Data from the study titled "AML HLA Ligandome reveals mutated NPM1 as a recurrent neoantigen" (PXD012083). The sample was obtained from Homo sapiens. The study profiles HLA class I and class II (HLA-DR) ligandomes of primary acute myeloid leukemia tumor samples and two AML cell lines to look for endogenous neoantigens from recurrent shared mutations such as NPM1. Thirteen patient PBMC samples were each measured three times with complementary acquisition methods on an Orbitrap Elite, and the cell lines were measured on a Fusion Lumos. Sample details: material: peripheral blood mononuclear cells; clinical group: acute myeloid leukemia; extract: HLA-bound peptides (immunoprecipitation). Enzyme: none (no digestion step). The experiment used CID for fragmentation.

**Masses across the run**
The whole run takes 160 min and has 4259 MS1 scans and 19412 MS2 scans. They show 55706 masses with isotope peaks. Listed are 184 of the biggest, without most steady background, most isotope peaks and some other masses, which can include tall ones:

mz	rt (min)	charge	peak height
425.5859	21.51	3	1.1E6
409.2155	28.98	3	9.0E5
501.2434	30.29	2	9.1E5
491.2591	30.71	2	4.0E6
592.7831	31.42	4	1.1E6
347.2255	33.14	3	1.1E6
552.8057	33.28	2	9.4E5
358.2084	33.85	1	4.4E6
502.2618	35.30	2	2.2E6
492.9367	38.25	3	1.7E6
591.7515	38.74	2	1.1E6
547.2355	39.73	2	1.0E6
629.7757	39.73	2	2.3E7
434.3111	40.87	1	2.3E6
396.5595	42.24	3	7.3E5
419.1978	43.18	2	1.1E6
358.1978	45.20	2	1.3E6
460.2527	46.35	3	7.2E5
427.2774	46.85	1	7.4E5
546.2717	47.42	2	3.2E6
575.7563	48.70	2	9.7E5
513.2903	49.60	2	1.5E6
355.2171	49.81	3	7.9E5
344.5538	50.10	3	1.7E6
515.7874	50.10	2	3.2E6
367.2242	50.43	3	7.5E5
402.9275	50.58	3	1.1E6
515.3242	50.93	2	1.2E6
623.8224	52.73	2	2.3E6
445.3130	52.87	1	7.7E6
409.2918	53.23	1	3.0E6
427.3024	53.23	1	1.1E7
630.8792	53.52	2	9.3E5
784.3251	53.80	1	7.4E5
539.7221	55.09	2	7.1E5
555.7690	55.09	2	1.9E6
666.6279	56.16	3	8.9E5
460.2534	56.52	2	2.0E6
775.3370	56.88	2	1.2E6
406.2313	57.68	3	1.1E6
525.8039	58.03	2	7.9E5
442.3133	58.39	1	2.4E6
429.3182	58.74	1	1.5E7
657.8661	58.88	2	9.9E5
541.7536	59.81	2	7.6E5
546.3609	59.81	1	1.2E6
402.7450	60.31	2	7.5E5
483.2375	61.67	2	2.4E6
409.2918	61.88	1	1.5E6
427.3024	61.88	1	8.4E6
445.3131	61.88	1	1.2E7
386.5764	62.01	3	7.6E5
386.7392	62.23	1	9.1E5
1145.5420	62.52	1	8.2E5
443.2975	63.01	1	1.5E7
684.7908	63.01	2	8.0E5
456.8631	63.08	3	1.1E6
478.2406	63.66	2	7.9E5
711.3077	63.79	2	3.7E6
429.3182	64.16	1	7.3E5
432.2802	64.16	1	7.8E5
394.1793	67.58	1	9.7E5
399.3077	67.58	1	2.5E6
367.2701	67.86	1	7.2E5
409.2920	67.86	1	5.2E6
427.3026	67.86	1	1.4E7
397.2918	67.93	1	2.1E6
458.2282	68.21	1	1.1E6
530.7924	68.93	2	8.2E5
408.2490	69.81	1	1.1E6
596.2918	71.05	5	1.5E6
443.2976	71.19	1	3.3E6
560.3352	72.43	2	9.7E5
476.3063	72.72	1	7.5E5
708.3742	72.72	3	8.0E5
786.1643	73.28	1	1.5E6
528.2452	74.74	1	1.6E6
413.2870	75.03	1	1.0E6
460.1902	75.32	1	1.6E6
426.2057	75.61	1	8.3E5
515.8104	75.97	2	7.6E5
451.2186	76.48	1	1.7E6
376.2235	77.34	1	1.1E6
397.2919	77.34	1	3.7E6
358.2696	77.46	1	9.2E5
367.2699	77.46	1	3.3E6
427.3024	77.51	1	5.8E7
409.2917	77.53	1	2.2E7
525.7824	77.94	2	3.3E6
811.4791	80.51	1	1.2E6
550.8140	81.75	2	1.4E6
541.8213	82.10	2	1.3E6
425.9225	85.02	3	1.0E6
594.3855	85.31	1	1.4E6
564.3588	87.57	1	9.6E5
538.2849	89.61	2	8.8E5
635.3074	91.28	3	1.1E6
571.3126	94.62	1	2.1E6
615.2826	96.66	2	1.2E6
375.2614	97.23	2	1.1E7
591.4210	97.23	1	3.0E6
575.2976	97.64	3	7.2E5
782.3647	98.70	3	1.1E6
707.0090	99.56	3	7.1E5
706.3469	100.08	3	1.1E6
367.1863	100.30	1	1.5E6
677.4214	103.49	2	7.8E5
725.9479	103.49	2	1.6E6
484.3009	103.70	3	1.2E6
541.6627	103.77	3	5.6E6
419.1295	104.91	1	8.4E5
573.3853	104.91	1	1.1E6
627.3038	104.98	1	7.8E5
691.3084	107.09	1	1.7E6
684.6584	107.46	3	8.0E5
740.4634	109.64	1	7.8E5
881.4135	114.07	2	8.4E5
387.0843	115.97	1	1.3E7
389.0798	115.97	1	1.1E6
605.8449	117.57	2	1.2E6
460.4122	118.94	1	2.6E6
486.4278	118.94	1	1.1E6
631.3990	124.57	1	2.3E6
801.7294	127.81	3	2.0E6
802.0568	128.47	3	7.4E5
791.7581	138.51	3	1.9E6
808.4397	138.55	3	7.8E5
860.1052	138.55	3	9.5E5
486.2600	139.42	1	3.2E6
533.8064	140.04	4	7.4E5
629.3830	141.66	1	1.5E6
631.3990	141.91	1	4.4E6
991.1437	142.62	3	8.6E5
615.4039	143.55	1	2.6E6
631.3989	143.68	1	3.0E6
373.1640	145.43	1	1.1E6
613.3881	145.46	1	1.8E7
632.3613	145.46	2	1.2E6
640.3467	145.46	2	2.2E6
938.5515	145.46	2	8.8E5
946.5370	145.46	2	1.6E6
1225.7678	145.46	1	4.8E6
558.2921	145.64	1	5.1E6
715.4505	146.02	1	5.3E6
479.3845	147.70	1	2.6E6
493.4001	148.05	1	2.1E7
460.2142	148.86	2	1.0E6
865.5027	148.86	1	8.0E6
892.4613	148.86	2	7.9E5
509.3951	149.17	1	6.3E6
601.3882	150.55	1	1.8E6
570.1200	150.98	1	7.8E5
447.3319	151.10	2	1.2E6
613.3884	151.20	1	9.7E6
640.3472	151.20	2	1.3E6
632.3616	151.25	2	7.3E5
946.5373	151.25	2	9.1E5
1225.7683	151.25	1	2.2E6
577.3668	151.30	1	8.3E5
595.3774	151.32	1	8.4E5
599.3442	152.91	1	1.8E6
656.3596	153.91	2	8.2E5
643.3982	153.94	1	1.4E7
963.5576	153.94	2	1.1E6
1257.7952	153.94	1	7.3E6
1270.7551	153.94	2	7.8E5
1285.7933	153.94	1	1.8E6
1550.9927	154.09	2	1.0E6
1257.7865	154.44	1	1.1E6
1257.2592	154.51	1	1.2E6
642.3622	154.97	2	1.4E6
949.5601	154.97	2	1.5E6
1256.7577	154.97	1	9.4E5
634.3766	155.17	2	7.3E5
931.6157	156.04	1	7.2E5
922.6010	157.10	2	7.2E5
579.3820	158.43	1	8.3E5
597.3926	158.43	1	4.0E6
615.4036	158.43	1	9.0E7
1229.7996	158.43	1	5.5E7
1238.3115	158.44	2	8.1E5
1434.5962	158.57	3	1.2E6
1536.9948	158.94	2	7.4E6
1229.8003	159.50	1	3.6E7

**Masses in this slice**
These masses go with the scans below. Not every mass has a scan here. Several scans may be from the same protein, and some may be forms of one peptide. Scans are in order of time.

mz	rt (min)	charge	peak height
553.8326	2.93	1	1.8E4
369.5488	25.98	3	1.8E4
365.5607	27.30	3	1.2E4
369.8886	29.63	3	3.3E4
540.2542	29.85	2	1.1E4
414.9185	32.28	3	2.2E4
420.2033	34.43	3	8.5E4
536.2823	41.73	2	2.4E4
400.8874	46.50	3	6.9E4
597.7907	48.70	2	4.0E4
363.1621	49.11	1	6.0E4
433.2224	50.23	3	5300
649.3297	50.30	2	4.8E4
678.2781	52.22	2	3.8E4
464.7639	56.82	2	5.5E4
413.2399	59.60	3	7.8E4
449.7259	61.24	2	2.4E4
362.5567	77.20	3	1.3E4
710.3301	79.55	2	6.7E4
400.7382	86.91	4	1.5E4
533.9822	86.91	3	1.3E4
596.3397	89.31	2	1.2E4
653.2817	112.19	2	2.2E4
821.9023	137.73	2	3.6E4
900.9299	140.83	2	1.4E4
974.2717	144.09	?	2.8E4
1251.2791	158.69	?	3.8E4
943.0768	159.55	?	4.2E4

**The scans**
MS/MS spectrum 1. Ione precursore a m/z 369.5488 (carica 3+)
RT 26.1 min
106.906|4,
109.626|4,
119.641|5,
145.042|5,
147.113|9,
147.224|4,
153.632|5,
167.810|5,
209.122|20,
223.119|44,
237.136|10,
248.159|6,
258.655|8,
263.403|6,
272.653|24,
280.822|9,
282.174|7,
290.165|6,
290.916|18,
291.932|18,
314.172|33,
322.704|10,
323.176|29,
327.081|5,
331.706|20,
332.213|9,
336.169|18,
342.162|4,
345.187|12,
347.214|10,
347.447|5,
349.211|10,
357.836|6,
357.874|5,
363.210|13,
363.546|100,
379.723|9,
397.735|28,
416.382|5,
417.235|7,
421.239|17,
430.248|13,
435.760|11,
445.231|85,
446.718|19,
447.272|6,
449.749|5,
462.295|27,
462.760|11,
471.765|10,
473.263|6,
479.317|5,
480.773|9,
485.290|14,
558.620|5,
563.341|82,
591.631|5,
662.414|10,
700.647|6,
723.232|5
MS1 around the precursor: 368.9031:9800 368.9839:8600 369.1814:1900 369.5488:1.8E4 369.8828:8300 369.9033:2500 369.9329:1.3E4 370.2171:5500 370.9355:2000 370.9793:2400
Top candidate: HVAHVTITTK (prob. 0.99)
Assigned peaks: 147.113 is y1; 248.159 is y2; 349.211 is y3; 462.295 is y4; 563.341 is y5; 282.174 is y5²⁺; 662.414 is y6; 331.706 is y6²⁺; 435.760 is y8²⁺; 485.290 is y9²⁺; 237.136 is b2; 445.231 is b4; 223.119 is b4²⁺; 272.653 is b5²⁺; 323.176 is b6²⁺; 379.723 is b7²⁺; 430.248 is b8²⁺; 480.773 is b9²⁺; 322.704 is y6-H2O²⁺; 290.165 is b3-H2O; 314.172 is b6-H2O²⁺; 421.239 is b8-H2O²⁺; 471.765 is b9-H2O²⁺; 417.235 is a4; 363.546 is parent-H2O³⁺

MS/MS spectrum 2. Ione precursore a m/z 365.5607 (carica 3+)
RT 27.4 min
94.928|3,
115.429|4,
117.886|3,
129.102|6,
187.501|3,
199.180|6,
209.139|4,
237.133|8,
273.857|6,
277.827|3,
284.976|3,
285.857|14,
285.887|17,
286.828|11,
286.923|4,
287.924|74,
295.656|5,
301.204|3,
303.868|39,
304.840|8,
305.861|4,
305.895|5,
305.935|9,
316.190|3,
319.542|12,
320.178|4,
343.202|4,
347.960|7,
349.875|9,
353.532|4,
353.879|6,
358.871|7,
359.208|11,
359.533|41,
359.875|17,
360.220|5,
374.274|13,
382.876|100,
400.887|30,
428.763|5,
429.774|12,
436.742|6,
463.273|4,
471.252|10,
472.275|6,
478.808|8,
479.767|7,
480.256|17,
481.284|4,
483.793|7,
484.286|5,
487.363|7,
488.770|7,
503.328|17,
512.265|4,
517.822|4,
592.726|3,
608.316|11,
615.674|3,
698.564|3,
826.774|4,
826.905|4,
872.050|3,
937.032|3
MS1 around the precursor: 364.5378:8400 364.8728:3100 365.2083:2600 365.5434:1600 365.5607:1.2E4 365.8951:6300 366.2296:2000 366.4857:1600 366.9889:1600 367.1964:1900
Top candidate: HVVGTNIVKK (prob. 0.90)
Assigned peaks: 374.274 is y3; 487.363 is y4; 301.204 is y5²⁺; 429.774 is y8²⁺; 237.133 is b2; 608.316 is b6; 129.102 is y1-H2O; 295.656 is b6-H2O²⁺; 209.139 is a2

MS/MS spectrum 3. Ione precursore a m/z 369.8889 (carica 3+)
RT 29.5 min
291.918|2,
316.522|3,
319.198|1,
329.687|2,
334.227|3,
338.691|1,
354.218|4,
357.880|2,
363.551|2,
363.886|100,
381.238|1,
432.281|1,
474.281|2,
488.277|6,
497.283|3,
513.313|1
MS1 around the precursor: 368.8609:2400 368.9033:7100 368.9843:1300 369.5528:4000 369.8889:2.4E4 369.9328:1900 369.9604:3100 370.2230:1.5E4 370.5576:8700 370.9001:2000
Top candidate: VRKEYITAK (prob. 0.40); or IRDKYITAK (prob. 0.30)
The fragments do not clearly separate these candidates.
Assigned peaks, taking the likeliest candidate: 319.198 is y3; 432.281 is y4; 513.313 is b4; 338.691 is b5²⁺; 329.687 is b5-H2O²⁺; 363.886 is parent-H2O³⁺

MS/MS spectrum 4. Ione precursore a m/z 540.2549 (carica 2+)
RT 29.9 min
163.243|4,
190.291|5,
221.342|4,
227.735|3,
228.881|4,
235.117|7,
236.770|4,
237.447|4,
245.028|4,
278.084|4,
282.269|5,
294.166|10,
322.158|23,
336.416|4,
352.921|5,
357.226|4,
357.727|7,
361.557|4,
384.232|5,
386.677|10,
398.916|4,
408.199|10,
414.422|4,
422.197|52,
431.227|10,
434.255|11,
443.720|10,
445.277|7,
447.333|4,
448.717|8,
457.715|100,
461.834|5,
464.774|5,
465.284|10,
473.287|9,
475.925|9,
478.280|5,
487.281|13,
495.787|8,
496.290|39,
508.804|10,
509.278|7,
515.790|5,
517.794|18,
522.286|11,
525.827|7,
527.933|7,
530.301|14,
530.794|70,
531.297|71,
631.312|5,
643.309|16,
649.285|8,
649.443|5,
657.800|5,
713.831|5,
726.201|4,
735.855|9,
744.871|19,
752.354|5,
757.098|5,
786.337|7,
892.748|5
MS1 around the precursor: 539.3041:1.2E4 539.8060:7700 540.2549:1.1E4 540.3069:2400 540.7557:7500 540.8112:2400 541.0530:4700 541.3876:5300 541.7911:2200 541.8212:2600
Top candidate: HRHPDEAAF (prob. 0.99)
Assigned peaks: 649.285 is y6; 786.337 is y7; 294.166 is b2; 431.227 is b3; 643.309 is b5; 322.158 is b5²⁺; 386.677 is b6²⁺; 422.197 is b7²⁺; 457.715 is b8²⁺; 448.717 is b8-H2O²⁺

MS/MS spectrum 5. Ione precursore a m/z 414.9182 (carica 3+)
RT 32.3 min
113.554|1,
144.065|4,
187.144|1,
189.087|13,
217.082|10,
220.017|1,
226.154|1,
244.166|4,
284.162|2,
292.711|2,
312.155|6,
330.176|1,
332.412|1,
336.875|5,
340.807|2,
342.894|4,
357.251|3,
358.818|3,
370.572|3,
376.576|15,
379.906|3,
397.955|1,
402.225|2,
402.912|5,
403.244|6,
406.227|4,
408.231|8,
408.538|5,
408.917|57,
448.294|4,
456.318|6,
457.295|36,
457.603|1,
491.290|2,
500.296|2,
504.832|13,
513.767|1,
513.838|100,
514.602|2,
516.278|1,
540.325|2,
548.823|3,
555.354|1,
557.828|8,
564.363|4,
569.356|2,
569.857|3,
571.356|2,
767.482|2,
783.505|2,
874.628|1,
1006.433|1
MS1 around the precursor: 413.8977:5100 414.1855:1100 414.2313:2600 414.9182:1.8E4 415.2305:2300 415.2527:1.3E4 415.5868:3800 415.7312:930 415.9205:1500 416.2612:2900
Top candidate: DTISNKKVLPK (prob. 0.99)
Assigned peaks: 244.166 is y2; 357.251 is y3; 456.318 is y4; 292.711 is y5²⁺; 457.295 is y8²⁺; 513.838 is y9²⁺; 342.894 is y9³⁺; 564.363 is y10²⁺; 376.576 is y10³⁺; 217.082 is b2; 330.176 is b6²⁺; 500.296 is b9²⁺; 548.823 is b10²⁺; 226.154 is y2-H2O; 448.294 is y8-H2O²⁺; 504.832 is y9-H2O²⁺; 555.354 is y10-H2O²⁺; 312.155 is b3-H2O; 491.290 is b9-H2O²⁺; 189.087 is a2; 408.917 is parent-H2O³⁺

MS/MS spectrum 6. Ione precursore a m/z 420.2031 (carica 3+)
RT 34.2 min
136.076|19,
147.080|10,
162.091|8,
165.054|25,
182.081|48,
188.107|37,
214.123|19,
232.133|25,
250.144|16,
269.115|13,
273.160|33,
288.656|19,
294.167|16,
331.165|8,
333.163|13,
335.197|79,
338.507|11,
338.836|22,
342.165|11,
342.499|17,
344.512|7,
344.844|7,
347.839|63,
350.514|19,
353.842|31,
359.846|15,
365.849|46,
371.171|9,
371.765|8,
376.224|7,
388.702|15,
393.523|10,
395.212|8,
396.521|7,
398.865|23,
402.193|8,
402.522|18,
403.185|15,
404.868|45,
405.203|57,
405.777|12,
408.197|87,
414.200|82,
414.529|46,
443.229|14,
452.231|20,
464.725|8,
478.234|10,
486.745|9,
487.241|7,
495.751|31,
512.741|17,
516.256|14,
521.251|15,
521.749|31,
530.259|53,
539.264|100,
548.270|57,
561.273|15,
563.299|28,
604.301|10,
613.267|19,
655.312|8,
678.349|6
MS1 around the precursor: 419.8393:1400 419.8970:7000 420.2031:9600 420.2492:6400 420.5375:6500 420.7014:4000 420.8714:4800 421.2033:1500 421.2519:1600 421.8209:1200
Top candidate: HRFYGKNSSY (prob. 0.99)
Assigned peaks: 182.081 is y1; 269.115 is y2; 655.312 is y6; 561.273 is y9²⁺; 294.167 is b2; 604.301 is b4; 331.165 is b5²⁺; 395.212 is b6²⁺; 452.231 is b7²⁺; 495.751 is b8²⁺; 539.264 is b9²⁺; 443.229 is b7-H2O²⁺; 486.745 is b8-H2O²⁺; 487.241 is b8-NH3²⁺; 530.259 is b9-H2O²⁺; 414.200 is parent-H2O³⁺; 414.529 is parent-NH3³⁺; 136.076 is imm Y

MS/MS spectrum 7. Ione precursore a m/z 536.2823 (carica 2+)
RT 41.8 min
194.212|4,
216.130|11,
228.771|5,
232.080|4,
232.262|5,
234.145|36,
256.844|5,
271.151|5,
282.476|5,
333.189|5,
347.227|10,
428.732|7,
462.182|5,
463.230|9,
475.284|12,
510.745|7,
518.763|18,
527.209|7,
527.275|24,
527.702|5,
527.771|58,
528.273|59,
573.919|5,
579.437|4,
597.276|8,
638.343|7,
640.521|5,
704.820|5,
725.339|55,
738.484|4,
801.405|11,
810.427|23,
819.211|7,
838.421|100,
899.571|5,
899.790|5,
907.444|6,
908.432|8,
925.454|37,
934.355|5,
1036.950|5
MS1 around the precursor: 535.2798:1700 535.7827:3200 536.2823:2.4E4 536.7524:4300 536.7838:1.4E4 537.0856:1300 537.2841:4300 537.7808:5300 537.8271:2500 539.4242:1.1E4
Top candidate: NRYYGAISK (prob. 0.99)
Assigned peaks: 234.145 is y2; 347.227 is y3; 475.284 is y5; 638.343 is y6; 801.405 is y7; 271.151 is b2; 597.276 is b4; 725.339 is b6; 838.421 is b7; 925.454 is b8; 463.230 is b8²⁺; 216.130 is y2-H2O; 907.444 is b8-H2O; 908.432 is b8-NH3; 810.427 is a7; 527.275 is parent-H2O²⁺; 527.771 is parent-NH3²⁺; 528.273 is parent-NH3²⁺ 13C

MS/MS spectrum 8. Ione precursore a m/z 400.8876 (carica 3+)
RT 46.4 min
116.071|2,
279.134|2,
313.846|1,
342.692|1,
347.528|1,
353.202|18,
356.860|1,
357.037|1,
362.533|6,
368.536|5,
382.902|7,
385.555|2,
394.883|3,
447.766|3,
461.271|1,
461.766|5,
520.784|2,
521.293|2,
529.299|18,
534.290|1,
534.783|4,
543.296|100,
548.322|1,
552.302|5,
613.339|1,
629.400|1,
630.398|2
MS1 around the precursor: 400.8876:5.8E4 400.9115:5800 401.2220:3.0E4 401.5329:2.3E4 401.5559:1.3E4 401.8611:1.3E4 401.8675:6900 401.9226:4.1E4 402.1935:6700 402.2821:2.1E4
Top candidate: [Gln->pyro-Glu]-QQRKERLYP (prob. 0.90)
Assigned peaks: 116.071 is y1; 279.134 is y2; 548.322 is y4; 461.766 is b7²⁺; 543.296 is b8²⁺; 534.290 is b8-H2O²⁺; 534.783 is b8-NH3²⁺; 394.883 is parent-H2O³⁺

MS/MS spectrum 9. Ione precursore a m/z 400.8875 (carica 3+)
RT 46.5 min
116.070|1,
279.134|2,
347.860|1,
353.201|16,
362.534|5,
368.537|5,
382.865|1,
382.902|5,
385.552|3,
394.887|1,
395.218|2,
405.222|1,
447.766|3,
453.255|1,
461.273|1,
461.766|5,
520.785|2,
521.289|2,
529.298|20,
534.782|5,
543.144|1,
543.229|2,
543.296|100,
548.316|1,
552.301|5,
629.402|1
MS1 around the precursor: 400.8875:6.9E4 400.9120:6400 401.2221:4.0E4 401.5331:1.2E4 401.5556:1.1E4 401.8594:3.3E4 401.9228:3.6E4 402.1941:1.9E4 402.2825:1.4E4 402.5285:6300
The same precursor as scan 8 and at about the same time. Shared peaks include that scan's b7²⁺, b8²⁺, y1, y2 and y4.
Top candidate: [Gln->pyro-Glu]-QQRKERLYP (prob. 0.98)
Assigned peaks: 116.070 is y1; 279.134 is y2; 548.316 is y4; 405.222 is b6²⁺; 461.766 is b7²⁺; 543.296 is b8²⁺; 453.255 is b7-NH3²⁺; 534.782 is b8-NH3²⁺; 394.887 is parent-H2O³⁺; 395.218 is parent-H2O³⁺ 13C

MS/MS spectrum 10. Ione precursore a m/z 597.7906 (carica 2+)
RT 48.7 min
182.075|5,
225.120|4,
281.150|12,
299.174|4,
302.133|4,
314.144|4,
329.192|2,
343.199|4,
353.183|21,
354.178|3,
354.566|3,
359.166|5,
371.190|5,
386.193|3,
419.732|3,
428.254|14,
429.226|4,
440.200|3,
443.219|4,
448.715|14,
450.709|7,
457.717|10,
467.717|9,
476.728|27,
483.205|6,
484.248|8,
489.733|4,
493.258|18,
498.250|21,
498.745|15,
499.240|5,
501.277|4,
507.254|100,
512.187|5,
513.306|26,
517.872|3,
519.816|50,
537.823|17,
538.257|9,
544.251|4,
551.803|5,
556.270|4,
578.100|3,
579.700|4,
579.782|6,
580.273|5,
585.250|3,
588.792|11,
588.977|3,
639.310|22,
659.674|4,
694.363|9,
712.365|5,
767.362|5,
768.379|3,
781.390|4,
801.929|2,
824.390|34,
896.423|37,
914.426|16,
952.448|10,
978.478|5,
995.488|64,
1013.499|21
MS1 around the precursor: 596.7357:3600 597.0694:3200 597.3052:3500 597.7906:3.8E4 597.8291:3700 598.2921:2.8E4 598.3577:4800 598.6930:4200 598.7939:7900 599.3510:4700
Top candidate: ELQGQRSDVY (prob. 0.99)
Assigned peaks: 281.150 is y2; 483.205 is y4; 639.310 is y5; 767.362 is y6; 824.390 is y7; 952.448 is y8; 476.728 is y8²⁺; 371.190 is b3; 556.270 is b5; 712.365 is b6; 914.426 is b8; 457.717 is b8²⁺; 1013.499 is b9; 507.254 is b9²⁺; 467.717 is y8-H2O²⁺; 225.120 is b2-H2O; 353.183 is b3-H2O; 538.257 is b5-H2O; 694.363 is b6-H2O; 781.390 is b7-H2O; 896.423 is b8-H2O; 448.715 is b8-H2O²⁺; 995.488 is b9-H2O; 498.250 is b9-H2O²⁺; 498.745 is b9-NH3²⁺; 343.199 is a3; 588.792 is parent-H2O²⁺; 302.133 is internal SDV; 314.144 is internal QGQ; 359.166 is internal RSD

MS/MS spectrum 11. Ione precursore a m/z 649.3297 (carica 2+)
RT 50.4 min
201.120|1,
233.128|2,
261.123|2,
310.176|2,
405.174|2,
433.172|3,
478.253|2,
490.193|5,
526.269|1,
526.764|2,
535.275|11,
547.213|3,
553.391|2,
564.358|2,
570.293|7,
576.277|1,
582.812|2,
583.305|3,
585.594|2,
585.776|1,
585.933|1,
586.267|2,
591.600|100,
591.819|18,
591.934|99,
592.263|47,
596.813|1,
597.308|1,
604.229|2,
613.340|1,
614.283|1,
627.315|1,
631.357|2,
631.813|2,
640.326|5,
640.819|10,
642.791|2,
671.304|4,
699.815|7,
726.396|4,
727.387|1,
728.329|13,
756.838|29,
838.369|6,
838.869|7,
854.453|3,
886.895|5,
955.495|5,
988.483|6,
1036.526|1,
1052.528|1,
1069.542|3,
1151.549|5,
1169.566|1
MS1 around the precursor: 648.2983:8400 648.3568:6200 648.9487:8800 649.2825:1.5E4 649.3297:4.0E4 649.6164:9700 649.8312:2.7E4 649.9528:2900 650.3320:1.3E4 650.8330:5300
Top candidate: DLNTQRPYYK (prob. 0.99)
Assigned peaks: 310.176 is y2; 570.293 is y4; 726.396 is y5; 854.453 is y6; 955.495 is y7; 478.253 is y7²⁺; 1069.542 is y8; 535.275 is y8²⁺; 591.819 is y9²⁺; 988.483 is b8; 1151.549 is b9; 576.277 is b9²⁺; 526.269 is y8-H2O²⁺; 526.764 is y8-NH3²⁺; 582.812 is y9-H2O²⁺; 583.305 is y9-NH3²⁺; 640.326 is parent-H2O²⁺; 640.819 is parent-NH3²⁺

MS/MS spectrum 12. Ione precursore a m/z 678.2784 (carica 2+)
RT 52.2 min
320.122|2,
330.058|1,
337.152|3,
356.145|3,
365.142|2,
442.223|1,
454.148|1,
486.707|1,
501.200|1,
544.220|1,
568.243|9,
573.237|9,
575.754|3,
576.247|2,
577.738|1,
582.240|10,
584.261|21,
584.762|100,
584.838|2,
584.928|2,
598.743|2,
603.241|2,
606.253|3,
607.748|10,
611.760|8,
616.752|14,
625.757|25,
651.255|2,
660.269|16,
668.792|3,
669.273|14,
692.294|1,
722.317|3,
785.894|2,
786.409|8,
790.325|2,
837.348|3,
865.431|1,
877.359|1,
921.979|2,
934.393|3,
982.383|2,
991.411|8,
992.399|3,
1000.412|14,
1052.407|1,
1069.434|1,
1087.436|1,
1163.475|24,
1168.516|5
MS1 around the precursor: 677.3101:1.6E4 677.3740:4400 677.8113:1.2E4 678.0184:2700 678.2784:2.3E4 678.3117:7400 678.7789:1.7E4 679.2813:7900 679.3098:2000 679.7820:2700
Top candidate: SGGYGGSRDYYSS (prob. 0.99)
Assigned peaks: 356.145 is y3; 877.359 is y7; 934.393 is y8; 991.411 is y9; 577.738 is y10²⁺; 606.253 is y11²⁺; 365.142 is b4; 722.317 is b8; 837.348 is b9; 1000.412 is b10; 1163.475 is b11; 582.240 is b11²⁺; 625.757 is b12²⁺; 501.200 is y4-H2O; 573.237 is b11-H2O²⁺; 616.752 is b12-H2O²⁺; 337.152 is a4; 669.273 is parent-H2O²⁺

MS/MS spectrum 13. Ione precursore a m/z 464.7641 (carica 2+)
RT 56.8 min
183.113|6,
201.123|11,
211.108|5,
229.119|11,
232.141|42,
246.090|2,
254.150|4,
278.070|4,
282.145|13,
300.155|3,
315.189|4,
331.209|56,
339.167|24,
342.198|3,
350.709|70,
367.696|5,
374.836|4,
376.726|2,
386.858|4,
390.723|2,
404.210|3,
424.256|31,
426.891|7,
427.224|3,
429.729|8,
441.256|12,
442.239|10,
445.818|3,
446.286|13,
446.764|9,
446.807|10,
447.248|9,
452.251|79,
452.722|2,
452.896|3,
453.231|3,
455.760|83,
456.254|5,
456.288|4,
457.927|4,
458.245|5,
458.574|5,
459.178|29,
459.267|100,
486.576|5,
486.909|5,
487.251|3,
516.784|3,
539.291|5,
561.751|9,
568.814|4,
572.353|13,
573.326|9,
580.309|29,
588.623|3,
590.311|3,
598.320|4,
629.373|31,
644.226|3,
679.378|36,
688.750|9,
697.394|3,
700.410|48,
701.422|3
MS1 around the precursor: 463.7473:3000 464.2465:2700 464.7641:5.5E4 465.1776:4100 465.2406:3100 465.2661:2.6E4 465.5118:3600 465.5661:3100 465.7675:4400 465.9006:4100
Top candidate: EVAGLQVGR (prob. 0.99)
Assigned peaks: 232.141 is y2; 331.209 is y3; 459.267 is y4; 572.353 is y5; 629.373 is y6; 315.189 is y6²⁺; 700.410 is y7; 350.709 is y7²⁺; 229.119 is b2; 300.155 is b3; 598.320 is b6; 697.394 is b7; 441.256 is y4-H2O; 442.239 is y4-NH3; 342.198 is y7-NH3²⁺; 211.108 is b2-H2O; 282.145 is b3-H2O; 339.167 is b4-H2O; 452.251 is b5-H2O; 580.309 is b6-H2O; 679.378 is b7-H2O; 201.123 is a2; 455.760 is parent-H2O²⁺; 456.254 is parent-NH3²⁺

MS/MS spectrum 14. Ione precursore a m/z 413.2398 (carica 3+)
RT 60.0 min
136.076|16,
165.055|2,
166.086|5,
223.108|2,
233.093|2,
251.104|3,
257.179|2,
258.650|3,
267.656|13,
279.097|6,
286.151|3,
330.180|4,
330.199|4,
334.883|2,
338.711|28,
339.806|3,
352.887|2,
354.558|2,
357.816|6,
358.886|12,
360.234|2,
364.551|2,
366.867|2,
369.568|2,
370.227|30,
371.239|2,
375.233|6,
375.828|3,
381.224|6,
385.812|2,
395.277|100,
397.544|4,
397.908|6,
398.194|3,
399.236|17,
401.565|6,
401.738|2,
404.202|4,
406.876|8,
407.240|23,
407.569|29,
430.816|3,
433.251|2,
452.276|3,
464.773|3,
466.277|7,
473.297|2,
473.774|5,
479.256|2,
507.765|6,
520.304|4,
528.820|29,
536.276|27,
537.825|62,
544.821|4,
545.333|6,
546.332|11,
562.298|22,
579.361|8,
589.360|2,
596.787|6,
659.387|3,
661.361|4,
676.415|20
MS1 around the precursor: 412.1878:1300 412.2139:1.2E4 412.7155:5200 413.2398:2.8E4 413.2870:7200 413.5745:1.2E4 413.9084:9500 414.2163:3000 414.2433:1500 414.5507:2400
Top candidate: ERLYPLRKY (prob. 0.99)
Assigned peaks: 466.277 is y3; 579.361 is y4; 676.415 is y5; 338.711 is y5²⁺; 370.227 is y8³⁺; 286.151 is b2; 399.236 is b3; 562.298 is b4; 330.180 is b5²⁺; 464.773 is b7²⁺; 528.820 is b8²⁺; 659.387 is y5-NH3; 330.199 is y5-NH3²⁺; 381.224 is b3-H2O; 520.304 is b8-NH3²⁺; 371.239 is a3; 407.240 is parent-H2O³⁺; 407.569 is parent-NH3³⁺; 136.076 is imm Y

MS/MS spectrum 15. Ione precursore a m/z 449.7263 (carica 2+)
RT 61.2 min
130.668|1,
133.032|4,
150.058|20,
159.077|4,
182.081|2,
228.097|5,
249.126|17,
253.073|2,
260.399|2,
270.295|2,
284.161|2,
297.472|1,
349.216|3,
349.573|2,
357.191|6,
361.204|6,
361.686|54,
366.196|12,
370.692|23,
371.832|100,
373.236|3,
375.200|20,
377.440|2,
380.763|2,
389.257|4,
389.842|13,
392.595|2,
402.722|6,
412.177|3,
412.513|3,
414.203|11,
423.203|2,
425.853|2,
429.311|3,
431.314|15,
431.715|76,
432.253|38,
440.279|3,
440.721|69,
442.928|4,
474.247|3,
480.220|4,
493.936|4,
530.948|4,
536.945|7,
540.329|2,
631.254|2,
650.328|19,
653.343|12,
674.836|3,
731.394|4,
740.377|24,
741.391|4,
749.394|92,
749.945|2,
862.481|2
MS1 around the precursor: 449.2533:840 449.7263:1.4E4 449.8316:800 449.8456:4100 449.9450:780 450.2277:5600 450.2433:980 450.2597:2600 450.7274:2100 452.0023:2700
Top candidate: ASSPHGLVM (prob. 0.99)
Assigned peaks: 150.058 is y1; 249.126 is y2; 653.343 is y6; 740.377 is y7; 370.692 is y7²⁺; 159.077 is b2; 480.220 is b5; 650.328 is b7; 749.394 is b8; 375.200 is b8²⁺; 361.686 is y7-H2O²⁺; 228.097 is b3-H2O; 366.196 is b8-H2O²⁺; 440.721 is parent-H2O²⁺

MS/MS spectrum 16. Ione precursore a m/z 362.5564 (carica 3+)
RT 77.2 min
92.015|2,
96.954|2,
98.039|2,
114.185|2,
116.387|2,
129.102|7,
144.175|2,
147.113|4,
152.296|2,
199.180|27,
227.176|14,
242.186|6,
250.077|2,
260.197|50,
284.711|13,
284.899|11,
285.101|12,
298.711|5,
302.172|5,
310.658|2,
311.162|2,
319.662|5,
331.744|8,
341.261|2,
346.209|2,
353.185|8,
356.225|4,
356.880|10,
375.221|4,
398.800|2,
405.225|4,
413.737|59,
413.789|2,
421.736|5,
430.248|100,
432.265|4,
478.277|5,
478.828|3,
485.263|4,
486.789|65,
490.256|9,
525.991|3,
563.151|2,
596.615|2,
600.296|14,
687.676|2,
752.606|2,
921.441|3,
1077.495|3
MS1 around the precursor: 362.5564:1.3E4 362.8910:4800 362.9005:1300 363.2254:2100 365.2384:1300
Top candidate: LLKQLDDLK (prob. 0.99)
Assigned peaks: 147.113 is y1; 260.197 is y2; 375.221 is y3; 490.256 is y4; 302.172 is y5²⁺; 430.248 is y7²⁺; 486.789 is y8²⁺; 227.176 is b2; 298.711 is b5²⁺; 356.225 is b6²⁺; 413.737 is b7²⁺; 129.102 is y1-H2O; 242.186 is y2-H2O; 421.736 is y7-NH3²⁺; 478.277 is y8-NH3²⁺; 405.225 is b7-NH3²⁺; 199.180 is a2; 356.880 is parent-NH3³⁺

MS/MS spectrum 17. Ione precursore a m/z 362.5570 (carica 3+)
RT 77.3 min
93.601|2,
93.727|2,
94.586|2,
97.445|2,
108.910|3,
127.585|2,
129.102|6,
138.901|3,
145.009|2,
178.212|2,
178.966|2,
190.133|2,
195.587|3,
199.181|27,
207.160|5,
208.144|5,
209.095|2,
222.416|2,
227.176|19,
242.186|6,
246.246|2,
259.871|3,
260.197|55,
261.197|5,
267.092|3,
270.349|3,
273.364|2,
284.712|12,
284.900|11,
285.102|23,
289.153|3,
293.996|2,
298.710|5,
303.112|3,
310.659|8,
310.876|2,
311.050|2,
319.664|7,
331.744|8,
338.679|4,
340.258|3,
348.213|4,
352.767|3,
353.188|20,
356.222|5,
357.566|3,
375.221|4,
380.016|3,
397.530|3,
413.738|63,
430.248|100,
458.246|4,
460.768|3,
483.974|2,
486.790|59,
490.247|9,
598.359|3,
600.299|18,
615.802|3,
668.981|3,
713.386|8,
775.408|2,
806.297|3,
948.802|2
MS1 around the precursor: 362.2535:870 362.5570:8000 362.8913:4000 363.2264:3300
The same precursor as scan 16 and at about the same time. Recurring here: scan 16's b5²⁺, b6²⁺, b7²⁺, y2, y3, y4, y7²⁺ and y8²⁺.
Top candidate: LLKQLDDLK (prob. 0.98)
Assigned peaks: 260.197 is y2; 375.221 is y3; 490.247 is y4; 430.248 is y7²⁺; 486.790 is y8²⁺; 227.176 is b2; 298.710 is b5²⁺; 356.222 is b6²⁺; 413.738 is b7²⁺; 129.102 is y1-H2O; 242.186 is y2-H2O; 713.386 is y6-H2O; 199.181 is a2

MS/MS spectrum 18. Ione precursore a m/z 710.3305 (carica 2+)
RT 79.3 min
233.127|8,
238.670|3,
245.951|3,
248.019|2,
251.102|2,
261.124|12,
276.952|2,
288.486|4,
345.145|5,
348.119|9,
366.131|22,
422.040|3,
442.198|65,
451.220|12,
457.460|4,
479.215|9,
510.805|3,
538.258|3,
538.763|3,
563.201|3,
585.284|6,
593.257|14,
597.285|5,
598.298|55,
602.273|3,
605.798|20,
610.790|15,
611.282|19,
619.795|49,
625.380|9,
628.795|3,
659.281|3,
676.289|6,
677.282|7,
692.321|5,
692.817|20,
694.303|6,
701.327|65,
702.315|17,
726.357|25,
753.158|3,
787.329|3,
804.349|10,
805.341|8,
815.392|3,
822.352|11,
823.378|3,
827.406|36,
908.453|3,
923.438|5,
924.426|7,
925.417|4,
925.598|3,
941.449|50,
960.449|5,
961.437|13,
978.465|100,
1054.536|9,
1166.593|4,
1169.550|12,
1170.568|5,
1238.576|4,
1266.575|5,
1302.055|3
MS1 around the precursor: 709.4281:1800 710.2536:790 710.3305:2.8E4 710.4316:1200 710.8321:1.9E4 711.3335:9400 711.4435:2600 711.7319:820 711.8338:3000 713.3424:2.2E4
Top candidate: YSDLNTQRPYY (prob. 0.99)
Assigned peaks: 345.145 is y2; 442.198 is y3; 598.298 is y4; 726.357 is y5; 827.406 is y6; 941.449 is y7; 1054.536 is y8; 1169.550 is y9; 585.284 is y9²⁺; 628.795 is y10²⁺; 251.102 is b2; 366.131 is b3; 479.215 is b4; 593.257 is b5; 694.303 is b6; 978.465 is b8; 538.258 is b9²⁺; 1238.576 is b10; 619.795 is b10²⁺; 923.438 is y7-H2O; 924.426 is y7-NH3; 348.119 is b3-H2O; 676.289 is b6-H2O; 677.282 is b6-NH3; 804.349 is b7-H2O; 805.341 is b7-NH3; 960.449 is b8-H2O; 961.437 is b8-NH3; 610.790 is b10-H2O²⁺; 611.282 is b10-NH3²⁺; 451.220 is a4; 701.327 is parent-H2O²⁺; 233.127 is internal PY-CO; 261.124 is internal PY; 538.763 is b9²⁺ 13C

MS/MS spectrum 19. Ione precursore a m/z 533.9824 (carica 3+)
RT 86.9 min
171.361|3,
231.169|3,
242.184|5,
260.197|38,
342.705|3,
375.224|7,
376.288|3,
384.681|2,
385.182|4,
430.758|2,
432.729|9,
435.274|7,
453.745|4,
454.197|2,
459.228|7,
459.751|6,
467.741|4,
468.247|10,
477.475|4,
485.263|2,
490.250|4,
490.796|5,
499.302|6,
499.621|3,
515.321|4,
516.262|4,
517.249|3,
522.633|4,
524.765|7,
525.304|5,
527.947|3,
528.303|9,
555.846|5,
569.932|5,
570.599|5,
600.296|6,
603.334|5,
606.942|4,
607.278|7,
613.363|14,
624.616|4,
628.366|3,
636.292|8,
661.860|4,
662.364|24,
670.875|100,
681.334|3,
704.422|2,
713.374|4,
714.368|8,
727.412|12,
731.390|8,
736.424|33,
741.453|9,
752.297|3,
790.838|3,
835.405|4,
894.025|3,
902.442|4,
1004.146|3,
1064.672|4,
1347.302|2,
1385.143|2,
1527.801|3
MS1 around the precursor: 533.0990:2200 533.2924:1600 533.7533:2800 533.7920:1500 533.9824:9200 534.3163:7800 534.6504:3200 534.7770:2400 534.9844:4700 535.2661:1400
Against scan 17, the neutral mass is about 514.28 Da heavier. Recurring here: that scan's y2, y3 and y4. Shifted by that mass, divided by the ion's charge: scan 17's b2 to 741.453 (b6 here), b5²⁺ to 555.846 (b9²⁺ here), b6²⁺ to 613.363 (b10²⁺ here), b7²⁺ to 670.875 (b11²⁺ here).
Top candidate: KKEELLKQLDDLK (prob. 0.99)
Assigned peaks: 260.197 is y2; 375.224 is y3; 490.250 is y4; 603.334 is y5; 731.390 is y6; 736.424 is y12²⁺; 628.366 is b5; 741.453 is b6; 435.274 is b7²⁺; 499.302 is b8²⁺; 555.846 is b9²⁺; 613.363 is b10²⁺; 670.875 is b11²⁺; 727.412 is b12²⁺; 242.184 is y2-H2O; 713.374 is y6-H2O; 714.368 is y6-NH3; 490.796 is b8-NH3²⁺; 661.860 is b11-H2O²⁺; 662.364 is b11-NH3²⁺; 528.303 is parent-NH3³⁺; 485.263 is internal EELL

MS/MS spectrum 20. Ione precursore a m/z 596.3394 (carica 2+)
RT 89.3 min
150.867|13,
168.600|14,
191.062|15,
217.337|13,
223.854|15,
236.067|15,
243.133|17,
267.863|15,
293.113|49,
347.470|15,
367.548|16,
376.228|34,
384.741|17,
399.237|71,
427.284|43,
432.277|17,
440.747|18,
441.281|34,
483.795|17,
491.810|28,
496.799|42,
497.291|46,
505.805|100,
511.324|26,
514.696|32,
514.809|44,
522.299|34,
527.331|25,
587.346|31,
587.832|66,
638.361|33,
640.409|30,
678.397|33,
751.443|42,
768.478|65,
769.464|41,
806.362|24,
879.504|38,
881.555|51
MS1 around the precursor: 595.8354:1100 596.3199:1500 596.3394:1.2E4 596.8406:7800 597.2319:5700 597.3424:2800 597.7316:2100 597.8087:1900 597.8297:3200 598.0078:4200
Top candidate: RLEKLQLEY (prob. 0.85)
Assigned peaks: 399.237 is b3; 527.331 is b4; 640.409 is b5; 768.478 is b6; 384.741 is b6²⁺; 881.555 is b7; 441.281 is b7²⁺; 505.805 is b8²⁺; 293.113 is y2-H2O; 751.443 is b6-NH3; 376.228 is b6-NH3²⁺; 432.277 is b7-H2O²⁺; 496.799 is b8-H2O²⁺; 497.291 is b8-NH3²⁺; 587.346 is parent-H2O²⁺; 587.832 is parent-NH3²⁺; 243.133 is internal LE

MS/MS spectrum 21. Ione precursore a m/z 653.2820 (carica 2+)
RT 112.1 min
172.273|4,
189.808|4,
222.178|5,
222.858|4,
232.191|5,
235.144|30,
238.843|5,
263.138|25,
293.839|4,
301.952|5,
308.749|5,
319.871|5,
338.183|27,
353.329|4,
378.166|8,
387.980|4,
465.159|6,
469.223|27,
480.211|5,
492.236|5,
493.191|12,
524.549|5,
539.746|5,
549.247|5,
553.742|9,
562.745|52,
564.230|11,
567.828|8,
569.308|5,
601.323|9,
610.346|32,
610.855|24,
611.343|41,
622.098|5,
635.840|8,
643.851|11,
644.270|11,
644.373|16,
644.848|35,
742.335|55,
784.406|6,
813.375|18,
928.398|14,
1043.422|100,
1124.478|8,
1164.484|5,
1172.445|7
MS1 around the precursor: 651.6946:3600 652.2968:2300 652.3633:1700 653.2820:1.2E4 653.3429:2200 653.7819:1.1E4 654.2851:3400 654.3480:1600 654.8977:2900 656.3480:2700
Top candidate: YVDDASWMRY (prob. 0.99)
Assigned peaks: 338.183 is y2; 469.223 is y3; 742.335 is y5; 813.375 is y6; 928.398 is y7; 1043.422 is y8; 263.138 is b2; 378.166 is b3; 493.191 is b4; 564.230 is b5; 1124.478 is b9; 562.745 is b9²⁺; 553.742 is b9-H2O²⁺; 235.144 is a2; 644.270 is parent-H2O²⁺

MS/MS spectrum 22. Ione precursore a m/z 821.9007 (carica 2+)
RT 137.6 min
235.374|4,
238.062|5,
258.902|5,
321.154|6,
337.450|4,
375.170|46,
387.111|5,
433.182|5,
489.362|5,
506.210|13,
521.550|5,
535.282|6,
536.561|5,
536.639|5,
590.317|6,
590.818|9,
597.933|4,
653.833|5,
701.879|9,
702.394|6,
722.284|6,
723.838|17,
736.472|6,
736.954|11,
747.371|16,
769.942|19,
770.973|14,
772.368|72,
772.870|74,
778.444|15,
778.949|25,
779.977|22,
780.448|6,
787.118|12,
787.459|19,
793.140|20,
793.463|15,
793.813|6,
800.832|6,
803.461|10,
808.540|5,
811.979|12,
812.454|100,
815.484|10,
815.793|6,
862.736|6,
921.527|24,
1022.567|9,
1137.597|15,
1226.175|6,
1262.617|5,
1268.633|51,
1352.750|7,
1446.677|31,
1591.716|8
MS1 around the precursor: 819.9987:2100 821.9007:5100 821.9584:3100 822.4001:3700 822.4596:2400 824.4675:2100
Top candidate: VPPEWKALTDMPQM (prob. 0.99)
Assigned peaks: 375.170 is y3; 506.210 is y4; 722.284 is y6; 1446.677 is y12; 723.838 is y12²⁺; 772.368 is y13²⁺; 921.527 is b8; 1022.567 is b9; 1137.597 is b10; 1268.633 is b11; 747.371 is b13²⁺; 772.870 is y13²⁺ 13C

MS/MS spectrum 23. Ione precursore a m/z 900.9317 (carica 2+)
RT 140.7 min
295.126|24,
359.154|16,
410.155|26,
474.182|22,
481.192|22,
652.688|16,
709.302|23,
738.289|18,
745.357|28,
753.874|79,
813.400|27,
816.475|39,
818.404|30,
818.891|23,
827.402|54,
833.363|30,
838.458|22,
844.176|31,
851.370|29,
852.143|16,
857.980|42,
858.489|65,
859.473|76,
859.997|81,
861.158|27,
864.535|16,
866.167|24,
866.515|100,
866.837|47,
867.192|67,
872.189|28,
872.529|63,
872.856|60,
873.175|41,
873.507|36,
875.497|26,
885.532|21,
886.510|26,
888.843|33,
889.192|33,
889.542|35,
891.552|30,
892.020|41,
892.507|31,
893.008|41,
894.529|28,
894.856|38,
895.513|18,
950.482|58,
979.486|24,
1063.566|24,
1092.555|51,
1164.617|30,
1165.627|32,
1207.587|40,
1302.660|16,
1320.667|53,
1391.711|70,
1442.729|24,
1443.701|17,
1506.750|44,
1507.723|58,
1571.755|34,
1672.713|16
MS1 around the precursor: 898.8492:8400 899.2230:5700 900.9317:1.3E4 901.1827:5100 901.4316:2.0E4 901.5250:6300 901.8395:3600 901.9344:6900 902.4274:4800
Top candidate: TQEDYTLKIDLADFE (prob. 0.99)
Assigned peaks: 295.126 is y2; 410.155 is y3; 481.192 is y4; 709.302 is y6; 950.482 is y8; 1063.566 is y9; 1164.617 is y10; 1442.729 is y12; 1571.755 is y13; 359.154 is b3; 474.182 is b4; 738.289 is b6; 851.370 is b7; 979.486 is b8; 1092.555 is b9; 1207.587 is b10; 1320.667 is b11; 1391.711 is b12; 1506.750 is b13; 753.874 is b13²⁺; 827.402 is b14²⁺; 833.363 is b7-H2O; 1302.660 is b11-H2O; 745.357 is b13-NH3²⁺; 818.404 is b14-H2O²⁺; 818.891 is b14-NH3²⁺; 1165.627 is y10 13C

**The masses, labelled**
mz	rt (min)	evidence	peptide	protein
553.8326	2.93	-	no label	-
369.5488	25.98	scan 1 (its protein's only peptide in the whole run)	HVAHVTITTK	MLH1 (rests on one peptide)
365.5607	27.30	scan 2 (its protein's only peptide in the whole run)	HVVGTNIVKK	URB1 (rests on one peptide)
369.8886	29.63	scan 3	VRKEYITAK (only a guess)	-
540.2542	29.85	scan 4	HRHPDEAAF	FGA
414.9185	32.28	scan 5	DTISNKKVLPK	DTX3L
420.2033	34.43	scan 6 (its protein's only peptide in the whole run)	HRFYGKNSSY	G3BP1 (rests on one peptide)
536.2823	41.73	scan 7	NRYYGAISK	NIPBL
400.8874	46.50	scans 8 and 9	[Gln->pyro-Glu]-QQRKERLYP	RPL35
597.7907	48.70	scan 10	ELQGQRSDVY	TYROBP
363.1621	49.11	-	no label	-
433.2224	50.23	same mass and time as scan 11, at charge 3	DLNTQRPYYK	TYROBP
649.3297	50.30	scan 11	DLNTQRPYYK	TYROBP
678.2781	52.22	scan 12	SGGYGGSRDYYSS	CIRBP
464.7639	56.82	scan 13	EVAGLQVGR	PREX1
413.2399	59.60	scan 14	ERLYPLRKY	RPL35
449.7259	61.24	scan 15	ASSPHGLVM	C3orf38
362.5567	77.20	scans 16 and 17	LLKQLDDLK	RPL35
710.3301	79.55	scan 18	YSDLNTQRPYY	TYROBP
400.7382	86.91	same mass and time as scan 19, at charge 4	KKEELLKQLDDLK	RPL35
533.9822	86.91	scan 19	KKEELLKQLDDLK	RPL35
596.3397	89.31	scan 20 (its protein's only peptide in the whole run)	RLEKLQLEY	RNH1 (rests on one peptide)
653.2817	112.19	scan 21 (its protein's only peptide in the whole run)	YVDDASWMRY	GTF3C1 (rests on one peptide)
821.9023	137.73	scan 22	VPPEWKALTDMPQM	FGA
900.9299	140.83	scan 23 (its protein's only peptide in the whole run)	TQEDYTLKIDLADFE	FGL1 (rests on one peptide)
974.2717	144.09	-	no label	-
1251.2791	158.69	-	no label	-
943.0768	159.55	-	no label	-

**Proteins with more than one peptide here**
- Scans 4 and 22: 2 peptides of Fibrinogen alpha chain (FGA, P02671). These scans cover residues 244-257 and 511-519 of its 866 residues.
- Scans 8, 9, 14, 16, 17 and 19: 4 peptides of Large ribosomal subunit protein uL29 (RPL35, P42766). These scans cover residues 13-25 and 107-119 of its 123 residues.
- Scans 10, 11 and 18: 3 peptides of TYRO protein tyrosine kinase-binding protein (TYROBP, O43914). These scans cover residues 93-113 of its 113 residues.